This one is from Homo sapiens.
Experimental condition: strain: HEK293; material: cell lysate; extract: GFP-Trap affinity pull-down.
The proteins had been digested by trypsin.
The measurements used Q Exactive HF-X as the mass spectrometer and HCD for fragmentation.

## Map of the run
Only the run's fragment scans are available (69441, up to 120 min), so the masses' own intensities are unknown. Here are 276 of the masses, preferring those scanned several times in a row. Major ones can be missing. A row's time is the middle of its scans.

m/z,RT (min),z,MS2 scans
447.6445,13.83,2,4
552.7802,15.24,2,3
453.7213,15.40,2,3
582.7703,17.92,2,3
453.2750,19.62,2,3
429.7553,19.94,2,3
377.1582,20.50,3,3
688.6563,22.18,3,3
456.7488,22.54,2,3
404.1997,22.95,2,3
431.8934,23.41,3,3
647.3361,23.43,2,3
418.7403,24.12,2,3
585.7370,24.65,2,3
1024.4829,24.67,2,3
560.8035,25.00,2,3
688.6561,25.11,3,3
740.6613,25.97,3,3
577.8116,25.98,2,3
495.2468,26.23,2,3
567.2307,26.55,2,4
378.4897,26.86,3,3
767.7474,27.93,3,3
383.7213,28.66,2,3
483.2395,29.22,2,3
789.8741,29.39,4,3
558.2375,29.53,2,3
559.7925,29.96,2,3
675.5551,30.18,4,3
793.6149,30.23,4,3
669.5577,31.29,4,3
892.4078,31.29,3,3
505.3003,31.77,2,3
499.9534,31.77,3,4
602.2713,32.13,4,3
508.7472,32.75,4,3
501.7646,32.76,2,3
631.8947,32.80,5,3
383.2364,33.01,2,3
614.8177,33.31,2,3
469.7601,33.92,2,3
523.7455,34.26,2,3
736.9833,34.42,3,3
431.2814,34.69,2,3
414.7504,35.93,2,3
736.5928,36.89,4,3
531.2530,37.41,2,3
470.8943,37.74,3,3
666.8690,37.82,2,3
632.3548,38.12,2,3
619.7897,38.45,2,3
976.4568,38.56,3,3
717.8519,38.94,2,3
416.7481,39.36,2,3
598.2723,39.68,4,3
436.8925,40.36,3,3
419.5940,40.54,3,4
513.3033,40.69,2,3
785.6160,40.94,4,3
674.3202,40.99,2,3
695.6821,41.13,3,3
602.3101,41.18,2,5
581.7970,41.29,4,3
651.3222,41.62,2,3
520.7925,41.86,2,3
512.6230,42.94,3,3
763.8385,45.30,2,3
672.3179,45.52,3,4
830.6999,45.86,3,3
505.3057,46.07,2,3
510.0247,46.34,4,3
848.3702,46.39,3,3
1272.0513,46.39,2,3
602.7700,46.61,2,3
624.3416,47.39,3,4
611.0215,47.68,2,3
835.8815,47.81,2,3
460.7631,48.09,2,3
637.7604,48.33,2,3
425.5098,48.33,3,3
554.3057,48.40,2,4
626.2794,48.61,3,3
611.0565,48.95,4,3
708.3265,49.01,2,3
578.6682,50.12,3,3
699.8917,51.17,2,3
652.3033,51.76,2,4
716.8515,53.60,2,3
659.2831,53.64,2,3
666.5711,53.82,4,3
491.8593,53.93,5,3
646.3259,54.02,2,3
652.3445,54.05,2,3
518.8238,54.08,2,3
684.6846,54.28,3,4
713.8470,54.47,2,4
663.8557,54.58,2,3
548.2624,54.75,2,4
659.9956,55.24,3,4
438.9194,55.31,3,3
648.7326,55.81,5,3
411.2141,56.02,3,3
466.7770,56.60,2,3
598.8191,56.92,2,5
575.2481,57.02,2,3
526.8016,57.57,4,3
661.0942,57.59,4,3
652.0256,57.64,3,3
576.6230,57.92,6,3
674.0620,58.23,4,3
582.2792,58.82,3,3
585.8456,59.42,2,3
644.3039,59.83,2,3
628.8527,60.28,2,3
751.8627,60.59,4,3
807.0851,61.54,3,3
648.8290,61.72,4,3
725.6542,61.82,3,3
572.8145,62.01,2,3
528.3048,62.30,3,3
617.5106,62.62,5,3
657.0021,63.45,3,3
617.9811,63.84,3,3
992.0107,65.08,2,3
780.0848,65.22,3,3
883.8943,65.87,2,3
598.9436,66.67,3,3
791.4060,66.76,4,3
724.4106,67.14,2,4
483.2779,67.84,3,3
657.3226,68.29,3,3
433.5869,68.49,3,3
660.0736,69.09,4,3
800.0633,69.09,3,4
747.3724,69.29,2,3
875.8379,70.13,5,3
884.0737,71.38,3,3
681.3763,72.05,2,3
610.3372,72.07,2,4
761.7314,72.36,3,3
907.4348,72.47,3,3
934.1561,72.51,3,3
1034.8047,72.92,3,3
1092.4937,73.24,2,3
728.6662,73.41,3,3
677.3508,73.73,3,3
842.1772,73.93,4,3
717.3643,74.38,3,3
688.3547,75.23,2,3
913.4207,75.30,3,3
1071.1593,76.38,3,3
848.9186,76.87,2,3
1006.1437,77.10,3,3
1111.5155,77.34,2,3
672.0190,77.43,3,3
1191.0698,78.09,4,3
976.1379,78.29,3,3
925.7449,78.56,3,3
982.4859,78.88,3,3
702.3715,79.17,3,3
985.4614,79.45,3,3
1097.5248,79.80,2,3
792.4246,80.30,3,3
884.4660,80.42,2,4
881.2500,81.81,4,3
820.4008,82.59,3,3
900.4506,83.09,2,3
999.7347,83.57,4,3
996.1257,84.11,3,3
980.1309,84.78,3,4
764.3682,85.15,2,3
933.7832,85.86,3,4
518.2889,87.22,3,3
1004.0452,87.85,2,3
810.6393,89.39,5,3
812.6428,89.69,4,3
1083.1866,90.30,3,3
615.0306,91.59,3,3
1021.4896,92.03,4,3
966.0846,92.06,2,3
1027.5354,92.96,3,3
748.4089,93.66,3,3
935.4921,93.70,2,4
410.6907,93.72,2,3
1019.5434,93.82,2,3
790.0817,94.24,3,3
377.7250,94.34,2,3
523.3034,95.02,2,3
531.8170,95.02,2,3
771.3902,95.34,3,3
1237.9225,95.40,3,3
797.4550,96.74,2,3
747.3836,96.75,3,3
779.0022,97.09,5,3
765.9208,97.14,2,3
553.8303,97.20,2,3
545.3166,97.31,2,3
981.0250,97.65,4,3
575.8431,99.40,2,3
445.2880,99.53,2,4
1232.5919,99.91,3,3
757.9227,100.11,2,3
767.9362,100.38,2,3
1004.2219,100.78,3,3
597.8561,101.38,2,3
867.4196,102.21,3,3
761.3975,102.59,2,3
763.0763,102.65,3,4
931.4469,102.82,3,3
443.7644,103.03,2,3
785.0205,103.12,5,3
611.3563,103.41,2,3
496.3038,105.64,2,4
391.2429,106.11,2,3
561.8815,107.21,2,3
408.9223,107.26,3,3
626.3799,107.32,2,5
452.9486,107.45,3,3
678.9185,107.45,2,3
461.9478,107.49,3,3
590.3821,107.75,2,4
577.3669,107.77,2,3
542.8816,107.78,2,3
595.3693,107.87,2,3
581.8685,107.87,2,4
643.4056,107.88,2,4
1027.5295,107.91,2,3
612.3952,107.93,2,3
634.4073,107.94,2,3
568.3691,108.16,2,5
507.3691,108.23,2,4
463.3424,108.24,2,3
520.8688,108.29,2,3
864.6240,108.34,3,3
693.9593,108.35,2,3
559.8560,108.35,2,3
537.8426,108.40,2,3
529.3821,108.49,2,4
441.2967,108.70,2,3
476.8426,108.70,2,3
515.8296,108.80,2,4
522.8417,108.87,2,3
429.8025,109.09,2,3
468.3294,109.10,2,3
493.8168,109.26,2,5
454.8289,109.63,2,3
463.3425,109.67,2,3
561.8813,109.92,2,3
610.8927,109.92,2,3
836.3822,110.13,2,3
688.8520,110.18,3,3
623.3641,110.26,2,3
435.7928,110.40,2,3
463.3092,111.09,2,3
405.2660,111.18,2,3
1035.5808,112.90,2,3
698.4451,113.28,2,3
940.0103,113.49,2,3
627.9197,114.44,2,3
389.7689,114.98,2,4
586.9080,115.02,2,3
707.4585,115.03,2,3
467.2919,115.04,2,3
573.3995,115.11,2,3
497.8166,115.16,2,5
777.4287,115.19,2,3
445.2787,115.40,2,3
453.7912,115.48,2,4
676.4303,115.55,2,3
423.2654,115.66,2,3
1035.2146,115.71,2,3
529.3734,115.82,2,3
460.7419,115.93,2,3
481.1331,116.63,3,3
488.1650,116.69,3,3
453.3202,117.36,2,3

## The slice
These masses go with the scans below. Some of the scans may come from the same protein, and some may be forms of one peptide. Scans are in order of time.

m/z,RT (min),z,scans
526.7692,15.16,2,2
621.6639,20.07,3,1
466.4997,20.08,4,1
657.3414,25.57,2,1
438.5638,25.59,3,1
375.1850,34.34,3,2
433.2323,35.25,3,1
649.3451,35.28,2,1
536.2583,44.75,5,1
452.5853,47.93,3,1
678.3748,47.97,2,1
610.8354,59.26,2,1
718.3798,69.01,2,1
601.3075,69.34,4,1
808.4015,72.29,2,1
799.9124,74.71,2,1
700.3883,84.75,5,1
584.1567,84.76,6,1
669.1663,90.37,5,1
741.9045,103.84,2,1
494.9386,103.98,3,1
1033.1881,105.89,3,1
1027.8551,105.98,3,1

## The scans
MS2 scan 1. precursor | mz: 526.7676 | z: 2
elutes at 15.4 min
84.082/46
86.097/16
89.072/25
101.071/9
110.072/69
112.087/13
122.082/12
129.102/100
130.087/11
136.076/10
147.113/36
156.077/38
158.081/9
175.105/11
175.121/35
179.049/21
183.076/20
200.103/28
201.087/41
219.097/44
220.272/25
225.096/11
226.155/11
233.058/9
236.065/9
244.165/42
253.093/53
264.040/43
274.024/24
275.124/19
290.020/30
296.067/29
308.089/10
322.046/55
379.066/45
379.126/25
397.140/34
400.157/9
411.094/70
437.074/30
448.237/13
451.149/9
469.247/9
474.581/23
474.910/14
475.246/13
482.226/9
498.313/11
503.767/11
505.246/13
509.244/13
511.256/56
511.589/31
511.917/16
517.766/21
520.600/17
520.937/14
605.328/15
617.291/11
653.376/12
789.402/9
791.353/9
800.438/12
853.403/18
Shortlist:
* DHFGSKHPK (almost certain)
Protein: Amyloid protein-binding protein 2 (APPBP2, Q92624)
Marked peaks: 147.113 y1, 244.165 y2, 653.376 y6, 800.438 y7, 469.247 y8++, 253.093 b2, 400.157 b3, 129.102 y1-H2O, 130.087 y1-NH3, 226.155 y2-H2O, 791.353 b7-H2O, 225.096 a2, 517.766 precursor-H2O++, 84.082 Imm-K-NH3, 110.072 Imm-H

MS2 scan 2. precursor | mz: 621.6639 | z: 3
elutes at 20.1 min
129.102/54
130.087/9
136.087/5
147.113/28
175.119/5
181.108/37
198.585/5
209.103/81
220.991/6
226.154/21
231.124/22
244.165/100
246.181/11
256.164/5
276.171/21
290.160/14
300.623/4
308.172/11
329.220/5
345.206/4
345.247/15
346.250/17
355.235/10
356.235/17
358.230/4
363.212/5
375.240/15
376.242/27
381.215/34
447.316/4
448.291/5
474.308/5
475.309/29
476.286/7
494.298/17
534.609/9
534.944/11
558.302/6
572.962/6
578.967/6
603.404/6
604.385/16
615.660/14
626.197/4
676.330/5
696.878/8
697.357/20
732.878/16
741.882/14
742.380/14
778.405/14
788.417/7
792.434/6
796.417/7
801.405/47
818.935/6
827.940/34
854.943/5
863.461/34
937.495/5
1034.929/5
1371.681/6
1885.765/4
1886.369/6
Shortlist:
* HAVYLARDHFGSKHPK (almost certain)
Protein: Amyloid protein-binding protein 2 (APPBP2, Q92624)
Marked peaks: 147.113 y1, 244.165 y2, 937.495 y8, 696.878 y12++, 778.405 y13++, 827.940 y14++, 863.461 y15++, 209.103 b2, 308.172 b3, 741.882 b13++, 129.102 y1-H2O, 130.087 y1-NH3, 226.154 y2-H2O, 363.212 y3-H2O, 818.935 y14-H2O++, 854.943 y15-NH3++, 290.160 b3-H2O, 732.878 b13-H2O++, 801.405 b14-H2O++, 181.108 a2, 615.660 precursor-H2O+++, 742.380 b13++ M+1

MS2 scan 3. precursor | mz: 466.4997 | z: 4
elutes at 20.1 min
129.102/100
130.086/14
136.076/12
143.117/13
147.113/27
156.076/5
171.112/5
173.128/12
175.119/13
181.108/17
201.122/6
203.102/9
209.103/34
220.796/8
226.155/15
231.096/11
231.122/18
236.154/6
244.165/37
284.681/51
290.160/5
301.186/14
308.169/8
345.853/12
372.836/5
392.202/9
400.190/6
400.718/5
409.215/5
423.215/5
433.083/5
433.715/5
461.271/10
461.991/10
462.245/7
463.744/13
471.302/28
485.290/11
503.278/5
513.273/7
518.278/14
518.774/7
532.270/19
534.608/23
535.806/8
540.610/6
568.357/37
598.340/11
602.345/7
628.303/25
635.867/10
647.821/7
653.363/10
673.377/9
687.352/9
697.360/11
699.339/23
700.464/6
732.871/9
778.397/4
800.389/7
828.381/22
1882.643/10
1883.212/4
Same neutral mass as scan 2, at another charge and at about the same time. Recurring here: scan 2's b2, b3, y1, y2 and y13++.
Shortlist:
* HAVYLARDHFGSKHPK (almost certain)
Protein: Amyloid protein-binding protein 2 (APPBP2, Q92624)
Marked peaks: 147.113 y1, 244.165 y2, 653.363 y6, 400.718 y7++, 778.397 y13++, 209.103 b2, 308.169 b3, 463.744 b8++, 532.270 b9++, 423.215 b11+++, 540.610 b14+++, 129.102 y1-H2O, 130.086 y1-NH3, 226.155 y2-H2O, 290.160 b3-H2O, 732.871 b13-H2O++, 181.108 a2, 461.991 precursor-H2O++++, 462.245 precursor-NH3++++, 136.076 Imm-Y
Apparently also in the isolation window: RNEIDAEPPAKR (3+, m/z 465.92): 175.119 y1, 400.190 b3, 471.302 y4, 513.273 b4, 568.357 y5, 628.303 b5, 699.339 b6, 828.381 b7

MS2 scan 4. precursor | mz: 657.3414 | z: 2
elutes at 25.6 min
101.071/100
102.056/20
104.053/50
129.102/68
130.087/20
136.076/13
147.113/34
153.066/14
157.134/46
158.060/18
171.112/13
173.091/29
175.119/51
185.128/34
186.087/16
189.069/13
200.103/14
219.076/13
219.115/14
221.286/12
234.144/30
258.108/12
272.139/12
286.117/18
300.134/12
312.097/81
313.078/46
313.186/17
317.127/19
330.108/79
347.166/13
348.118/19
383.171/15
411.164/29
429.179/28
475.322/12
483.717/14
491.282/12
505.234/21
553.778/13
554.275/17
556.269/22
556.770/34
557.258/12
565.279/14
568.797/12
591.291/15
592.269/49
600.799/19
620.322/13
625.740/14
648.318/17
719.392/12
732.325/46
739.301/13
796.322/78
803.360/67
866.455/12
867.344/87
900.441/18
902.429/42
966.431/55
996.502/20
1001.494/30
Shortlist:
* LAQTYM(ox)DKLSK (almost certain)
Protein: Amyloid protein-binding protein 2 (APPBP2, Q92624)
Marked peaks: 147.113 y1, 234.144 y2, 475.322 y4, 900.441 y7, 1001.494 y8, 565.279 y9++, 600.799 y10++, 185.128 b2, 313.186 b3, 129.102 y1-H2O, 130.087 y1-NH3, 556.269 y9-H2O++, 556.770 y9-NH3++, 568.797 y10-CH4SO++, 157.134 a2, 101.071 Imm-Q, 104.053 Imm-M, 136.076 Imm-Y

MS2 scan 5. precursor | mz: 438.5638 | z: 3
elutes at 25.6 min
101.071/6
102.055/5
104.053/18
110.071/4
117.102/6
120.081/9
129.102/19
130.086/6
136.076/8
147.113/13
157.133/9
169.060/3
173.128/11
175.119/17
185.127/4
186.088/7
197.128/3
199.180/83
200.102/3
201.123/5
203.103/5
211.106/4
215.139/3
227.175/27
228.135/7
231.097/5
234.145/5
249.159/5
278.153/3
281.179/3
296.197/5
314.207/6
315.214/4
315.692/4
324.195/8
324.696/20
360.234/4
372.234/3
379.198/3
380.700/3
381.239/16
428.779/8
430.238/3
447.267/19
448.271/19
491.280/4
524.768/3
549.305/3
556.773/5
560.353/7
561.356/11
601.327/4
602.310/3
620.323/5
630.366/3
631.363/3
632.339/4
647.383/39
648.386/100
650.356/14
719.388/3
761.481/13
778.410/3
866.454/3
The same neutral mass as scan 4, at another charge and at about the same time. Recurring here: that scan's b2, y1 and y2.
Shortlist:
* LAQTYM(ox)DKLSK (highly likely)
Protein: Amyloid protein-binding protein 2 (APPBP2, Q92624)
Marked peaks: 147.113 y1, 234.145 y2, 185.127 b2, 129.102 y1-H2O, 130.086 y1-NH3, 719.388 y6-H2O, 556.773 y9-NH3++, 157.133 a2, 101.071 Imm-Q, 104.053 Imm-M, 136.076 Imm-Y
Apparently also in the isolation window: VQTAVTMK (2+, m/z 439.24): 228.135 b2, 278.153 y2, 379.198 y3, 549.305 y5, 650.356 y6, 778.410 y7

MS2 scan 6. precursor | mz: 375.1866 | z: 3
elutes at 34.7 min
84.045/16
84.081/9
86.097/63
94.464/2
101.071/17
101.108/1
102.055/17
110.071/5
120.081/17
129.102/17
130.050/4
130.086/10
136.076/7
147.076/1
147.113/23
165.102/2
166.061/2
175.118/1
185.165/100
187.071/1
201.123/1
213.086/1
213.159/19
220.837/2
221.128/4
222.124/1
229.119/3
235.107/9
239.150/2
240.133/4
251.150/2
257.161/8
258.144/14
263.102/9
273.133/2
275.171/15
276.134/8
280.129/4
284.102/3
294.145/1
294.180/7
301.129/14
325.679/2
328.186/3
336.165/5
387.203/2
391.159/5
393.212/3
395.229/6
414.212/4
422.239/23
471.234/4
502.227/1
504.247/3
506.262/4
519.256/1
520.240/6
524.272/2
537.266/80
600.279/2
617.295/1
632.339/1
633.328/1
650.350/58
Shortlist:
* YHLGEETFK (almost certain)
Protein: Amyloid protein-binding protein 2 (APPBP2, Q92624)
Marked peaks: 147.113 y1, 294.180 y2, 395.229 y3, 524.272 y4, 301.129 b2, 414.212 b3, 471.234 b4, 600.279 b5, 129.102 y1-H2O, 130.086 y1-NH3, 506.262 y4-H2O, 273.133 a2, 84.045 Imm-E-H2O, 84.081 Imm-K-NH3, 86.097 Imm-L/I, 101.108 Imm-K, 102.055 Imm-E, 110.071 Imm-H, 120.081 Imm-F, 136.076 Imm-Y

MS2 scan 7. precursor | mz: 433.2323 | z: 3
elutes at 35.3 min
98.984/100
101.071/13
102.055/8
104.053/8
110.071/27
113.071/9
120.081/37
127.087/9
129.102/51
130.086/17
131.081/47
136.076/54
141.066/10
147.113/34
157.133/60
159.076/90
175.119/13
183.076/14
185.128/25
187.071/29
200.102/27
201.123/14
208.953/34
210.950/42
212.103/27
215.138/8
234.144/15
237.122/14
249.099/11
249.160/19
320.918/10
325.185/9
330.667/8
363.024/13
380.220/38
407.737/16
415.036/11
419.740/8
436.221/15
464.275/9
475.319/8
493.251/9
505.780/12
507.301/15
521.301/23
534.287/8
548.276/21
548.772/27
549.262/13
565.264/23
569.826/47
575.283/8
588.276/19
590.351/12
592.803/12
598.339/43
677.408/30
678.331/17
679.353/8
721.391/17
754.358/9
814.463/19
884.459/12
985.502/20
Compared with scan 4, this peptide measures about 15.99 Da lighter. The peaks in common include that scan's b2, y1, y2 and y4. Shifted by that mass, divided by the ion's charge: scan 4's y7 to 884.459, y8 to 985.502, y10++ to 592.803.
Shortlist:
* LAQTYMDKLSK (almost certain)
Protein: Amyloid protein-binding protein 2 (APPBP2, Q92624)
Marked peaks: 147.113 y1, 234.144 y2, 475.319 y4, 590.351 y5, 721.391 y6, 884.459 y7, 985.502 y8, 493.251 y8++, 592.803 y10++, 185.128 b2, 129.102 y1-H2O, 130.086 y1-NH3, 548.276 y9-H2O++, 548.772 y9-NH3++, 157.133 a2, 101.071 Imm-Q, 104.053 Imm-M, 136.076 Imm-Y

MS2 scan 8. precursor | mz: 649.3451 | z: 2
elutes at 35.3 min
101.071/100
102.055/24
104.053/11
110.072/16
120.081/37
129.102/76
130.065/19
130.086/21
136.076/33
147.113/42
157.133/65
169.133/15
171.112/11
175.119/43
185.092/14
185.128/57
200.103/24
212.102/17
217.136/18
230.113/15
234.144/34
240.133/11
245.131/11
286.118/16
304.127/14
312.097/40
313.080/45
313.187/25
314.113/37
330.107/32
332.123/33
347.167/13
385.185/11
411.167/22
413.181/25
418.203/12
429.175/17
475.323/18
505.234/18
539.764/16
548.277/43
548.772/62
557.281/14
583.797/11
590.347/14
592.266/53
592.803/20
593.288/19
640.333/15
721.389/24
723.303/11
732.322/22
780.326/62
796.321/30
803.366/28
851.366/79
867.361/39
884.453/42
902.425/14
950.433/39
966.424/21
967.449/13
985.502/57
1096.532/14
Same neutral mass as scan 7, in a different charge state and at about the same time. Shared peaks include that scan's y1, y2, y4, y5, y6, y7, y8 and y10++.
Shortlist:
* LAQTYMDKLSK (almost certain)
Protein: Amyloid protein-binding protein 2 (APPBP2, Q92624)
Marked peaks: 147.113 y1, 234.144 y2, 475.323 y4, 590.347 y5, 721.389 y6, 884.453 y7, 985.502 y8, 557.281 y9++, 592.803 y10++, 185.128 b2, 313.187 b3, 129.102 y1-H2O, 130.086 y1-NH3, 1096.532 y9-NH3, 548.277 y9-H2O++, 548.772 y9-NH3++, 583.797 y10-H2O++, 157.133 a2, 640.333 precursor-H2O++, 101.071 Imm-Q, 104.053 Imm-M, 136.076 Imm-Y

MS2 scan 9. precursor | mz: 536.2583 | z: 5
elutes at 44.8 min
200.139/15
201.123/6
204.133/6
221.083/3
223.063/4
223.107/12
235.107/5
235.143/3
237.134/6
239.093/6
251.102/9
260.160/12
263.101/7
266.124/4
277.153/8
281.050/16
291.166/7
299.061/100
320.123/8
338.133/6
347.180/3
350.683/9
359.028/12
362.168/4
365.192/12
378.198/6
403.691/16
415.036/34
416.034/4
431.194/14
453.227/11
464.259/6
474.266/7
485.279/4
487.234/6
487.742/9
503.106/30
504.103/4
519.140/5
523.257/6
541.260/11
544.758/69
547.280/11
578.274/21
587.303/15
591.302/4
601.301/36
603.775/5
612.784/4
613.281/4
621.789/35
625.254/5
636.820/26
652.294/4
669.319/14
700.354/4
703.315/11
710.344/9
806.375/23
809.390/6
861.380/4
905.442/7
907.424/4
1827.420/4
Shortlist:
* NIHVATAHEDLAYSSYVHQYSSGK (almost certain)
Protein: Amyloid protein-binding protein 2 (APPBP2, Q92624)
Marked peaks: 204.133 y2, 291.166 y3, 378.198 y4, 541.260 y5, 669.319 y6, 806.375 y7, 403.691 y7++, 905.442 y8, 453.227 y8++, 578.274 y10++, 621.789 y11++, 703.315 y12++, 365.192 b3, 464.259 b4, 544.758 b10++, 601.301 b11++, 636.820 b12++, 652.294 y6-NH3, 612.784 y11-H2O++, 613.281 y11-NH3++, 347.180 b3-H2O, 200.139 a2, 223.107 int YS-CO, 235.107 int AY, 237.134 int HV, 251.102 int YS, 266.124 int HQ, 320.123 int YSS-H2O, 338.133 int YSS

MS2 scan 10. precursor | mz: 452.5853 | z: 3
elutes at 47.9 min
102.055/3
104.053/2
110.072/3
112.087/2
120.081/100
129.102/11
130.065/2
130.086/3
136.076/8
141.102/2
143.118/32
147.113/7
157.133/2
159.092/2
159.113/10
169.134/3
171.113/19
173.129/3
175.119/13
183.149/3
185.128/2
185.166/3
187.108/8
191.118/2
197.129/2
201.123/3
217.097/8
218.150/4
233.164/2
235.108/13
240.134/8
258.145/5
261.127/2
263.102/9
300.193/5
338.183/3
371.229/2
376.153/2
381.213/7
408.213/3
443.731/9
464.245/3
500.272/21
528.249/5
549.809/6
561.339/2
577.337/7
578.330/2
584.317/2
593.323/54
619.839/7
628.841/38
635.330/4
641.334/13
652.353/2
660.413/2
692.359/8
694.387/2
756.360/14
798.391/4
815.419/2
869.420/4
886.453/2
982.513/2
Shortlist:
* VASVLAYSFSRR (almost certain)
Protein: Amyloid protein-binding protein 2 (APPBP2, Q92624)
Marked peaks: 175.119 y1, 652.353 y5, 815.419 y6, 408.213 y6++, 886.453 y7, 443.731 y7++, 500.272 y8++, 549.809 y9++, 593.323 y10++, 628.841 y11++, 171.113 b2, 258.145 b3, 635.330 y5-NH3, 798.391 y6-NH3, 869.420 y7-NH3, 982.513 y8-NH3, 584.317 y10-H2O++, 619.839 y11-H2O++, 240.134 b3-H2O, 143.118 a2, 157.133 int LA-CO, 159.113 int SV-CO, 185.128 int LA, 187.108 int SV, 235.108 int AY, 300.193 int SVL, 371.229 int ASVL, 112.087 Imm-R-NH3, 120.081 Imm-F, 136.076 Imm-Y

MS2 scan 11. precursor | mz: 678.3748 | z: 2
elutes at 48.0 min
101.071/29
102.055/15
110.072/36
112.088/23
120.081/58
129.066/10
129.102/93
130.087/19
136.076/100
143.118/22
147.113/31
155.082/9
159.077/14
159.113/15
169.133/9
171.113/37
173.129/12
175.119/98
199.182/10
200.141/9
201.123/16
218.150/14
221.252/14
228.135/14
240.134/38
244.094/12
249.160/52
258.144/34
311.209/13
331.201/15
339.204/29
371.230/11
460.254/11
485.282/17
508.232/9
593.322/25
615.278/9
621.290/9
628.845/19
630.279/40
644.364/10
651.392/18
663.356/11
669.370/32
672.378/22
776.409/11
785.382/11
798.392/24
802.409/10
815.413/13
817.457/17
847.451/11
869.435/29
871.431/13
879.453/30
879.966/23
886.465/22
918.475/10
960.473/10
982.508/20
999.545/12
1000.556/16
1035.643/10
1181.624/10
Same neutral mass as scan 10, in a different charge state and at about the same time. The peaks in common include scan 10's b2, b3, y1, y6, y7, y10++ and y11++.
Shortlist:
* VASVLAYSFSRR (almost certain)
Protein: Amyloid protein-binding protein 2 (APPBP2, Q92624)
Marked peaks: 175.119 y1, 815.413 y6, 886.465 y7, 999.545 y8, 593.322 y10++, 628.845 y11++, 171.113 b2, 258.144 b3, 1181.624 b11, 798.392 y6-NH3, 869.435 y7-NH3, 982.508 y8-NH3, 240.134 b3-H2O, 339.204 b4-H2O, 143.118 a2, 669.370 precursor-H2O++, 159.077 int AS, 371.230 int ASVL, 112.088 Imm-R-NH3, 120.081 Imm-F, 136.076 Imm-Y

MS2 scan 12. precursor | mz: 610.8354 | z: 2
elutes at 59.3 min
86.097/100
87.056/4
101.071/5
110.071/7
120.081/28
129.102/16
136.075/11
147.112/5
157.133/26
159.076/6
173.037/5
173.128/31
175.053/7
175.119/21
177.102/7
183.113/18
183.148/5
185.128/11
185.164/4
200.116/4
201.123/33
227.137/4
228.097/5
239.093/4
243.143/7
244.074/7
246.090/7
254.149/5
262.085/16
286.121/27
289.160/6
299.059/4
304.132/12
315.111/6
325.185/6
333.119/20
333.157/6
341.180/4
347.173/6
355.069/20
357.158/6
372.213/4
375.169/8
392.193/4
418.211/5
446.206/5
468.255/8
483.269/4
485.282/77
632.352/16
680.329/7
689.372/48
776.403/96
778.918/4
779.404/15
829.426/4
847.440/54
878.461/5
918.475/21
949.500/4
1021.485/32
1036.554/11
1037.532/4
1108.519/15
Shortlist:
* AISAVVDNYIR (highly likely)
Protein: Amyloid protein-binding protein 2 (APPBP2, Q92624)
Marked peaks: 175.119 y1, 680.329 y5, 779.404 y6, 878.461 y7, 949.500 y8, 1036.554 y9, 185.128 b2, 254.149 b3-H2O, 325.185 b4-H2O, 157.133 a2, 86.097 Imm-L/I, 87.056 Imm-N, 136.075 Imm-Y

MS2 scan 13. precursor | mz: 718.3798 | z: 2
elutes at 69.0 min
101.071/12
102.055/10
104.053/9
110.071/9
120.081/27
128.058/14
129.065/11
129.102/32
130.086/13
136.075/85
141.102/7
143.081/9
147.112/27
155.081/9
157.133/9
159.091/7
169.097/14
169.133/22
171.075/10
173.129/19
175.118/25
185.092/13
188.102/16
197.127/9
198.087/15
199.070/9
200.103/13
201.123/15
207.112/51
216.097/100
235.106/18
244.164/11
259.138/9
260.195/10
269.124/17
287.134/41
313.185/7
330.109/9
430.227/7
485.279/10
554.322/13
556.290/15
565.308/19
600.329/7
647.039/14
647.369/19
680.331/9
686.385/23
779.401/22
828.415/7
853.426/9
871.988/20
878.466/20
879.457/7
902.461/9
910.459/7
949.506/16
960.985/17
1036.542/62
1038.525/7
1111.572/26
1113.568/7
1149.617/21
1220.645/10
Compared with scan 12, the neutral mass is about 215.09 Da heavier. Shared peaks include that scan's y1, y5, y6, y7, y8 and y9.
Shortlist:
* NTAISAVVDNYIR (almost certain)
Protein: Amyloid protein-binding protein 2 (APPBP2, Q92624)
Marked peaks: 175.118 y1, 565.308 y4, 680.331 y5, 779.401 y6, 878.466 y7, 949.506 y8, 1036.542 y9, 1149.617 y10, 1220.645 y11, 216.097 b2, 287.134 b3, 198.087 b2-H2O, 199.070 b2-NH3, 269.124 b3-H2O, 853.426 b9-H2O, 188.102 a2, 259.138 a3, 173.129 int IS-CO, 201.123 int IS, 136.075 Imm-Y

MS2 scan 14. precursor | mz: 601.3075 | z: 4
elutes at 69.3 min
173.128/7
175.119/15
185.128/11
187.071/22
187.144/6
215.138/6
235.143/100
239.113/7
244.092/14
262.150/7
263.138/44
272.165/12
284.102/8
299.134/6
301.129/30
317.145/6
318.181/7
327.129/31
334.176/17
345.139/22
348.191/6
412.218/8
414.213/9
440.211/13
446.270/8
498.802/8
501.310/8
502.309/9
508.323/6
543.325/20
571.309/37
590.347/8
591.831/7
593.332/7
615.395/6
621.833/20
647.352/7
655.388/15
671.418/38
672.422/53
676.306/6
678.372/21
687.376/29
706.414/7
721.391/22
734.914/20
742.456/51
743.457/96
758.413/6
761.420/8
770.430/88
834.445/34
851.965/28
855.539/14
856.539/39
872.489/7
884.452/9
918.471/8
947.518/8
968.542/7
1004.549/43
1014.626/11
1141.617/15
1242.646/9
Relative to scan 8, this peptide measures about 1104.53 Da heavier. The peaks in common include that scan's y5, y6 and y7.
Shortlist:
* YHLGEETFKLAQTYMDKLSK (highly likely)
Protein: Amyloid protein-binding protein 2 (APPBP2, Q92624)
Marked peaks: 590.347 y5, 721.391 y6, 884.452 y7, 301.129 b2, 414.213 b3

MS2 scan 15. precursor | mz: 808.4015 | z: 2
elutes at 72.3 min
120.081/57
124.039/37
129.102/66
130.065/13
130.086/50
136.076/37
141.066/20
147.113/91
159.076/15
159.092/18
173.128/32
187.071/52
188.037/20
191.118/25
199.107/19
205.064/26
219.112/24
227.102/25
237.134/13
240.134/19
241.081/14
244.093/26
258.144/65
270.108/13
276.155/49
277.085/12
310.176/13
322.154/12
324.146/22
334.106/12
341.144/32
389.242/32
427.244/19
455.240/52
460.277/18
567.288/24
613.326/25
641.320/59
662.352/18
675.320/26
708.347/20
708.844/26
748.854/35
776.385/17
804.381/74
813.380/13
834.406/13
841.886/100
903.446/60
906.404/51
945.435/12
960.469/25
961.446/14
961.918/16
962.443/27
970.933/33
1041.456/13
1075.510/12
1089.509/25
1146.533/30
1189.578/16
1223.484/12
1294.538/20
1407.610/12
Shortlist:
* SLPENIQFDVYYK (highly likely)
Protein: Amyloid protein-binding protein 2 (APPBP2, Q92624)
Marked peaks: 147.113 y1, 310.176 y2, 834.406 y6, 1189.578 y9, 708.347 y11++, 129.102 y1-H2O, 130.086 y1-NH3, 945.435 y7-NH3, 173.128 a2, 120.081 Imm-F, 136.076 Imm-Y, 708.844 y11++ M+1
Apparently also in the isolation window: AFVHWYVGEGM(ox)EEGEFSEAREDMAALEK (4+, m/z 809.11): 219.112 b2, 276.155 y2, 389.242 y3, 455.240 b4, 460.277 y4, 641.320 b5, 662.352 y6, 804.381 b6, 903.446 b7, 960.469 b8, 1089.509 b9, 1146.533 b10

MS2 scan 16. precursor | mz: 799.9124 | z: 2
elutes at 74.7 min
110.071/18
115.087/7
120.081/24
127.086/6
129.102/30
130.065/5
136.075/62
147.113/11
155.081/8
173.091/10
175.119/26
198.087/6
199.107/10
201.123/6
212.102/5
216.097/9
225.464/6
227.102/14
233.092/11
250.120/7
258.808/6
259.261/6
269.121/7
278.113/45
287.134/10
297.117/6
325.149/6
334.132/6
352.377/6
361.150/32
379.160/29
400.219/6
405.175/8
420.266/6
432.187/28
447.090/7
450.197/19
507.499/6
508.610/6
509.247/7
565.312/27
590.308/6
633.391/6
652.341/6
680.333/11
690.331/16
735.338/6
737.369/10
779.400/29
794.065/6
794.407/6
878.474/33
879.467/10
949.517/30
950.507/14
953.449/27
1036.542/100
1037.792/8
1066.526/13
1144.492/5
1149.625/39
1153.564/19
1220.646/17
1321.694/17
Against scan 13, this peptide measures about 163.07 Da heavier. The peaks in common include that scan's y4, y5, y6, y7, y8, y9, y10 and y11. Shifted by that mass: that scan's b2 to 379.160 (b3 here), b3 to 450.197 (b4 here).
Shortlist:
* YNTAISAVVDNYIR (almost certain)
Protein: Amyloid protein-binding protein 2 (APPBP2, Q92624)
Marked peaks: 175.119 y1, 565.312 y4, 680.333 y5, 779.400 y6, 878.474 y7, 949.517 y8, 1036.542 y9, 1149.625 y10, 1220.646 y11, 1321.694 y12, 278.113 b2, 379.160 b3, 450.197 b4, 652.341 y12-H2O++, 361.150 b3-H2O, 432.187 b4-H2O, 250.120 a2, 155.081 int TA-H2O, 173.091 int TA, 198.087 int NT-H2O, 201.123 int IS, 216.097 int NT, 287.134 int NTA, 400.219 int NTAI, 136.075 Imm-Y

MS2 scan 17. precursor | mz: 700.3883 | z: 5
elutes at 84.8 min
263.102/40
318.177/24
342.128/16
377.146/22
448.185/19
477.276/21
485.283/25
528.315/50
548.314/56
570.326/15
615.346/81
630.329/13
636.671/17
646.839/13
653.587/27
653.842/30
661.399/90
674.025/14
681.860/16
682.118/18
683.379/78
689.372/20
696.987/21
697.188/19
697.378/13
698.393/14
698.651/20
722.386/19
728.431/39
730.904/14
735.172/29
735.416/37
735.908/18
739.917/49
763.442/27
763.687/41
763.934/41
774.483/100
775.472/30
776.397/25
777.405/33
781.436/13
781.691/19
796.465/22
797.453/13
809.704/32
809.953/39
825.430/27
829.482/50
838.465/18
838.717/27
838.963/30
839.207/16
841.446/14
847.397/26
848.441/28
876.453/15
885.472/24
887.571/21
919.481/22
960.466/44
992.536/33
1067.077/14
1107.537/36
Shortlist:
* FDNALFHAERAIGIITHILPEDHLLLASSKR (highly likely)
Protein: Amyloid protein-binding protein 2 (APPBP2, Q92624)
Marked peaks: 477.276 y4, 548.314 y5, 661.399 y6, 774.483 y7, 887.571 y8, 570.326 y10++, 683.379 y12++, 739.917 y13++, 796.465 y14++, 263.102 b2, 377.146 b3, 448.185 b4, 885.472 b16++, 674.025 b18+++, 1067.077 b19++, 825.430 b22+++, 730.904 y13-H2O++, 876.453 b16-H2O++, 696.987 precursor-NH3^5, 342.128 int PED, 697.188 precursor-NH3^5 M+1

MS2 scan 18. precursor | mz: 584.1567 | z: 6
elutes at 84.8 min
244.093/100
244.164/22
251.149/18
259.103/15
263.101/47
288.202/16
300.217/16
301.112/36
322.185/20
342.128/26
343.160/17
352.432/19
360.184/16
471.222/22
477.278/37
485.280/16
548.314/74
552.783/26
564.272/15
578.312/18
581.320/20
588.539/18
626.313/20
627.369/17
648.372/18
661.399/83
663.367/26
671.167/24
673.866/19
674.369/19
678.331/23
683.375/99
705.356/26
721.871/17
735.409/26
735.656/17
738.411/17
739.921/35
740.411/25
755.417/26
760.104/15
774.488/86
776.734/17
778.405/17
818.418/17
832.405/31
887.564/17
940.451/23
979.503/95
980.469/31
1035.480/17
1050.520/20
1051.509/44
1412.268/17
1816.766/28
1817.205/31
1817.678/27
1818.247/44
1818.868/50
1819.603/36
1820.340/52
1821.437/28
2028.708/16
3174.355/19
Shortlist:
* FDNALFHAERAIGIITHILPEDHLLLASSKR as its M+2 isotope (highly likely)
Protein: Amyloid protein-binding protein 2 (APPBP2, Q92624)
Marked peaks: 477.278 y4, 548.314 y5, 661.399 y6, 774.488 y7, 887.564 y8, 683.375 y12++, 739.921 y13++, 648.372 y17+++, 263.101 b2, 721.871 b13++, 778.405 b14++, 674.369 y12-H2O++, 301.112 int DNA, 342.128 int PED, 705.356 int PEDHLL

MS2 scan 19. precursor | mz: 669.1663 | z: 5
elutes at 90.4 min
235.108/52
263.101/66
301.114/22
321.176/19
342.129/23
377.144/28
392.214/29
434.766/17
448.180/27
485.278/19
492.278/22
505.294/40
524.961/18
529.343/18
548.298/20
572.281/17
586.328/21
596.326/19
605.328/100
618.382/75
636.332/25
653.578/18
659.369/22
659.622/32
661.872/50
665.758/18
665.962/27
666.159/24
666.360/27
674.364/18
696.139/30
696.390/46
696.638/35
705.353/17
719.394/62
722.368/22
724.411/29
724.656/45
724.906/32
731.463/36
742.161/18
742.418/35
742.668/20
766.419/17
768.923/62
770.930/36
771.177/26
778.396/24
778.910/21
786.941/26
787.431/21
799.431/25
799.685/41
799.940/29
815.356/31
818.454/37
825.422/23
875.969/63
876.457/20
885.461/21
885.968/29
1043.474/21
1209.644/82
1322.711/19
Relative to scan 17, this peptide measures about 156.11 Da lighter. Recurring here: that scan's b2, b3, b4, b16++ and b22+++. Moved by the same mass: scan 17's y4 to 321.176 (y3 here), y5 to 392.214 (y4 here), y6 to 505.294 (y5 here), y7 to 618.382 (y6 here), y8 to 731.463 (y7 here).
Shortlist:
* FDNALFHAERAIGIITHILPEDHLLLASSK (almost certain)
Protein: Amyloid protein-binding protein 2 (APPBP2, Q92624)
Marked peaks: 321.176 y3, 392.214 y4, 505.294 y5, 618.382 y6, 731.463 y7, 434.766 y8++, 492.278 y9++, 1209.644 y11, 605.328 y11++, 1322.711 y12, 661.872 y12++, 786.941 y14++, 524.961 y14+++, 263.101 b2, 377.144 b3, 448.180 b4, 778.396 b14++, 885.461 b16++, 636.332 b17+++, 825.422 b22+++, 596.326 y11-H2O++, 876.457 b16-H2O++, 235.108 a2, 665.758 precursor-NH3^5, 301.114 int DNA, 342.129 int PED, 705.353 int PEDHLL, 665.962 precursor-NH3^5 M+1, 666.159 precursor-NH3^5 M+2, 666.360 precursor-NH3^5 M+3, 885.968 b16++ M+1

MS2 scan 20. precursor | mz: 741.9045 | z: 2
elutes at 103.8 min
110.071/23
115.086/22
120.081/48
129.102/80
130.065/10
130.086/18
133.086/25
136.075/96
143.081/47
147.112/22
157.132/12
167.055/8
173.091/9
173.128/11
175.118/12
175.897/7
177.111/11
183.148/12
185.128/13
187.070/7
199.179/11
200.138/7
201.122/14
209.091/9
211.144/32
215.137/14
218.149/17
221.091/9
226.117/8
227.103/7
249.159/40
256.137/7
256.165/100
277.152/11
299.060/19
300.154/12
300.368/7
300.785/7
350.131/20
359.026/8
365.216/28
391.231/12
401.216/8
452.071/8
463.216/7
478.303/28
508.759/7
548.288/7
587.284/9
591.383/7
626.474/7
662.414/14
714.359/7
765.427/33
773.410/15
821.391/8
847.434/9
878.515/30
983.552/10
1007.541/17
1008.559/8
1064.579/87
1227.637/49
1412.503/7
Shortlist:
* AALYGELCALLFAK (almost certain)
Protein: Amyloid protein-binding protein 2 (APPBP2, Q92624)
Marked peaks: 147.112 y1, 218.149 y2, 365.216 y3, 478.303 y4, 591.383 y5, 662.414 y6, 765.427 y7, 878.515 y8, 1064.579 y10, 1227.637 y11, 143.081 b2, 256.165 b3, 821.391 b8, 129.102 y1-H2O, 130.086 y1-NH3, 200.138 y2-H2O, 201.122 y2-NH3, 401.216 b4-H2O, 587.284 b6-H2O, 115.086 a2, 157.132 int AL-CO, 185.128 int AL, 187.070 int GE, 221.091 int YG, 249.159 int LY-CO, 277.152 int LY, 300.154 int GEL, 350.131 int YGE, 463.216 int LYGE, 120.081 Imm-F, 136.075 Imm-Y

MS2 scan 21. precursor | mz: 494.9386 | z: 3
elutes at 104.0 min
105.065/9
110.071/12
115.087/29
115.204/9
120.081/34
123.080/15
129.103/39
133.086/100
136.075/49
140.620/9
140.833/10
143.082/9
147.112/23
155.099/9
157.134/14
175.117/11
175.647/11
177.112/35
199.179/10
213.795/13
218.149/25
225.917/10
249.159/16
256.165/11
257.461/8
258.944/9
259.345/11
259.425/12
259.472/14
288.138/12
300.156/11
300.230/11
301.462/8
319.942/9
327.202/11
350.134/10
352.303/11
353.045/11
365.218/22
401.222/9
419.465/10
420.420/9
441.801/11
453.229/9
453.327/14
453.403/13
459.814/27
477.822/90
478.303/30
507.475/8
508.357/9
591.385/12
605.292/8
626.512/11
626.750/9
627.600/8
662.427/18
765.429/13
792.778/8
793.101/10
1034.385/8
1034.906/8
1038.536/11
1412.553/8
The same neutral mass as scan 20, at another charge and at about the same time. Recurring here: that scan's b3, y1, y2, y3, y4, y5, y6 and y7.
Shortlist:
* AALYGELCALLFAK (almost certain)
Protein: Amyloid protein-binding protein 2 (APPBP2, Q92624)
Marked peaks: 147.112 y1, 218.149 y2, 365.218 y3, 478.303 y4, 591.385 y5, 662.427 y6, 765.429 y7, 143.082 b2, 256.165 b3, 605.292 b6, 129.103 y1-H2O, 401.222 b4-H2O, 115.087 a2, 288.138 int LCA, 300.156 int GEL, 350.134 int YGE, 120.081 Imm-F, 136.075 Imm-Y

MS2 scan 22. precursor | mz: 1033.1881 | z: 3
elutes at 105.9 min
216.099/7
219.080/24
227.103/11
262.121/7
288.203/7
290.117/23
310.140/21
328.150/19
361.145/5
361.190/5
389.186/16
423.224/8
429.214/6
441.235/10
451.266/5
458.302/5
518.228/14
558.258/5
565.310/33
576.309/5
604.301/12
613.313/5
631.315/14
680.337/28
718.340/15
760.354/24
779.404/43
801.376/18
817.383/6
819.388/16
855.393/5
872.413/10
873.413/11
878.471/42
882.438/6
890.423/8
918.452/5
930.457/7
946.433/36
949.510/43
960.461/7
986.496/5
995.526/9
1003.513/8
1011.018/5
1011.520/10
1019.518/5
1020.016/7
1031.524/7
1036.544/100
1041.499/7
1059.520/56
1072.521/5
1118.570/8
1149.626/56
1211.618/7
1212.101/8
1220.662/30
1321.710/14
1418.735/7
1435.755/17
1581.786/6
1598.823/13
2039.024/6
Against scan 16, the neutral mass is about 1498.73 Da heavier. Recurring here: scan 16's y5, y6, y7, y8, y9, y10, y11 and y12.
Shortlist:
* M(ox)AAVELEWIPETLYNTAISAVVDNYIR (almost certain)
Protein: Amyloid protein-binding protein 2 (APPBP2, Q92624)
Marked peaks: 288.203 y2, 451.266 y3, 565.310 y4, 680.337 y5, 779.404 y6, 878.471 y7, 949.510 y8, 1036.544 y9, 1149.626 y10, 1220.662 y11, 1321.710 y12, 1435.755 y13, 1598.823 y14, 1020.016 y18++, 219.080 b2, 290.117 b3, 389.186 b4, 518.228 b5, 631.315 b6, 760.354 b7, 946.433 b8, 1059.520 b9, 1019.518 y9-NH3, 1418.735 y13-NH3, 1581.786 y14-NH3, 1011.018 y18-H2O++, 1011.520 y18-NH3++, 882.438 b8-CH4SO, 995.526 b9-CH4SO, 1041.499 b9-H2O, 262.121 a3, 361.190 a4, 1031.524 a9, 216.099 int NT, 227.103 int PE, 310.140 int PET-H2O, 328.150 int PET, 429.214 int LEW, 441.235 int IPET, 558.258 int ELEW, 604.301 int PETLY, 718.340 int PETLYN

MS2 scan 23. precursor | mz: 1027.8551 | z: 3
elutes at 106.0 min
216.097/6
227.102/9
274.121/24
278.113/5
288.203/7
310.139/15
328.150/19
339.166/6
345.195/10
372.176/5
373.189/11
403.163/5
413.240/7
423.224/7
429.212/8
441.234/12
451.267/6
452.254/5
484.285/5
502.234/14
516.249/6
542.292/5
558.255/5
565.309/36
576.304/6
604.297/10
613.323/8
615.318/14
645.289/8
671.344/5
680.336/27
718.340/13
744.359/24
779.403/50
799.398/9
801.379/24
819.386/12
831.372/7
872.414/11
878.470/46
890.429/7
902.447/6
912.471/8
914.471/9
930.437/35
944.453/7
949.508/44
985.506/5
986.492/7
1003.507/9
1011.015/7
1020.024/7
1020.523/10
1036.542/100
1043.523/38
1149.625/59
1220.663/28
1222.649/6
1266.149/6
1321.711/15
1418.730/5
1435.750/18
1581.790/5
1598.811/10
Compared with scan 22, this peptide measures about 16.00 Da lighter. The peaks in common include scan 22's y8, y9, y10, y11, y12, y13, y14 and y18++. Shifted by that mass: that scan's b3 to 274.121, b4 to 373.189, b5 to 502.234, b6 to 615.318, b7 to 744.359.
Shortlist:
* MAAVELEWIPETLYNTAISAVVDNYIR (almost certain)
Protein: Amyloid protein-binding protein 2 (APPBP2, Q92624)
Marked peaks: 288.203 y2, 451.267 y3, 565.309 y4, 680.336 y5, 779.403 y6, 878.470 y7, 949.508 y8, 1036.542 y9, 1149.625 y10, 1220.663 y11, 1321.711 y12, 1435.750 y13, 1598.811 y14, 1020.024 y18++, 274.121 b3, 373.189 b4, 502.234 b5, 615.318 b6, 744.359 b7, 930.437 b8, 1043.523 b9, 1418.730 y13-NH3, 1581.790 y14-NH3, 1011.015 y18-H2O++, 345.195 a4, 902.447 a8, 216.097 int NT, 227.102 int PE, 278.113 int YN, 310.139 int PET-H2O, 328.150 int PET, 372.176 int ELE, 413.240 int AVEL, 429.212 int LEW, 441.234 int IPET, 558.255 int ELEW, 604.297 int PETLY, 718.340 int PETLYN, 1020.523 y18++ M+1

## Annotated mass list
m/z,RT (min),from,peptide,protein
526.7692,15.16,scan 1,DHFGSKHPK,APPBP2
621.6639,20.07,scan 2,HAVYLARDHFGSKHPK,APPBP2
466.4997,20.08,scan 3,HAVYLARDHFGSKHPK,APPBP2
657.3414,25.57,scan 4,LAQTYM(ox)DKLSK,APPBP2
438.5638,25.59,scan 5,LAQTYM(ox)DKLSK,APPBP2
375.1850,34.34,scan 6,YHLGEETFK,APPBP2
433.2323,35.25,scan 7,LAQTYMDKLSK,APPBP2
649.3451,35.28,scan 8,LAQTYMDKLSK,APPBP2
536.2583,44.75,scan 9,NIHVATAHEDLAYSSYVHQYSSGK,APPBP2
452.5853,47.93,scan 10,VASVLAYSFSRR,APPBP2
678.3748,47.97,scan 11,VASVLAYSFSRR,APPBP2
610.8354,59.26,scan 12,AISAVVDNYIR,APPBP2
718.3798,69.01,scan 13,NTAISAVVDNYIR,APPBP2
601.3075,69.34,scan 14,YHLGEETFKLAQTYMDKLSK,APPBP2
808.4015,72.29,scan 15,SLPENIQFDVYYK,APPBP2
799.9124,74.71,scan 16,YNTAISAVVDNYIR,APPBP2
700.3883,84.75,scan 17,FDNALFHAERAIGIITHILPEDHLLLASSKR,APPBP2
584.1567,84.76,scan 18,FDNALFHAERAIGIITHILPEDHLLLASSKR as its M+2 isotope,APPBP2
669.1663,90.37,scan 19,FDNALFHAERAIGIITHILPEDHLLLASSK,APPBP2
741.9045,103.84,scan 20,AALYGELCALLFAK,APPBP2
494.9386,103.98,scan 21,AALYGELCALLFAK,APPBP2
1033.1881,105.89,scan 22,M(ox)AAVELEWIPETLYNTAISAVVDNYIR,APPBP2
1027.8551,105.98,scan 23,MAAVELEWIPETLYNTAISAVVDNYIR,APPBP2

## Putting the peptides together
- Scans 1, 2, 3, 4, 5, 6, 7, 8, 9, 10, 11, 12, 13, 14, 15, 16, 17, 18, 19, 20, 21, 22 and 23: 15 peptides of Amyloid protein-binding protein 2 (APPBP2, Q92624). These scans cover residues 1-27, 34-46, 93-104, 179-198, 206-219, 271-286 and 326-380 of its 585 residues.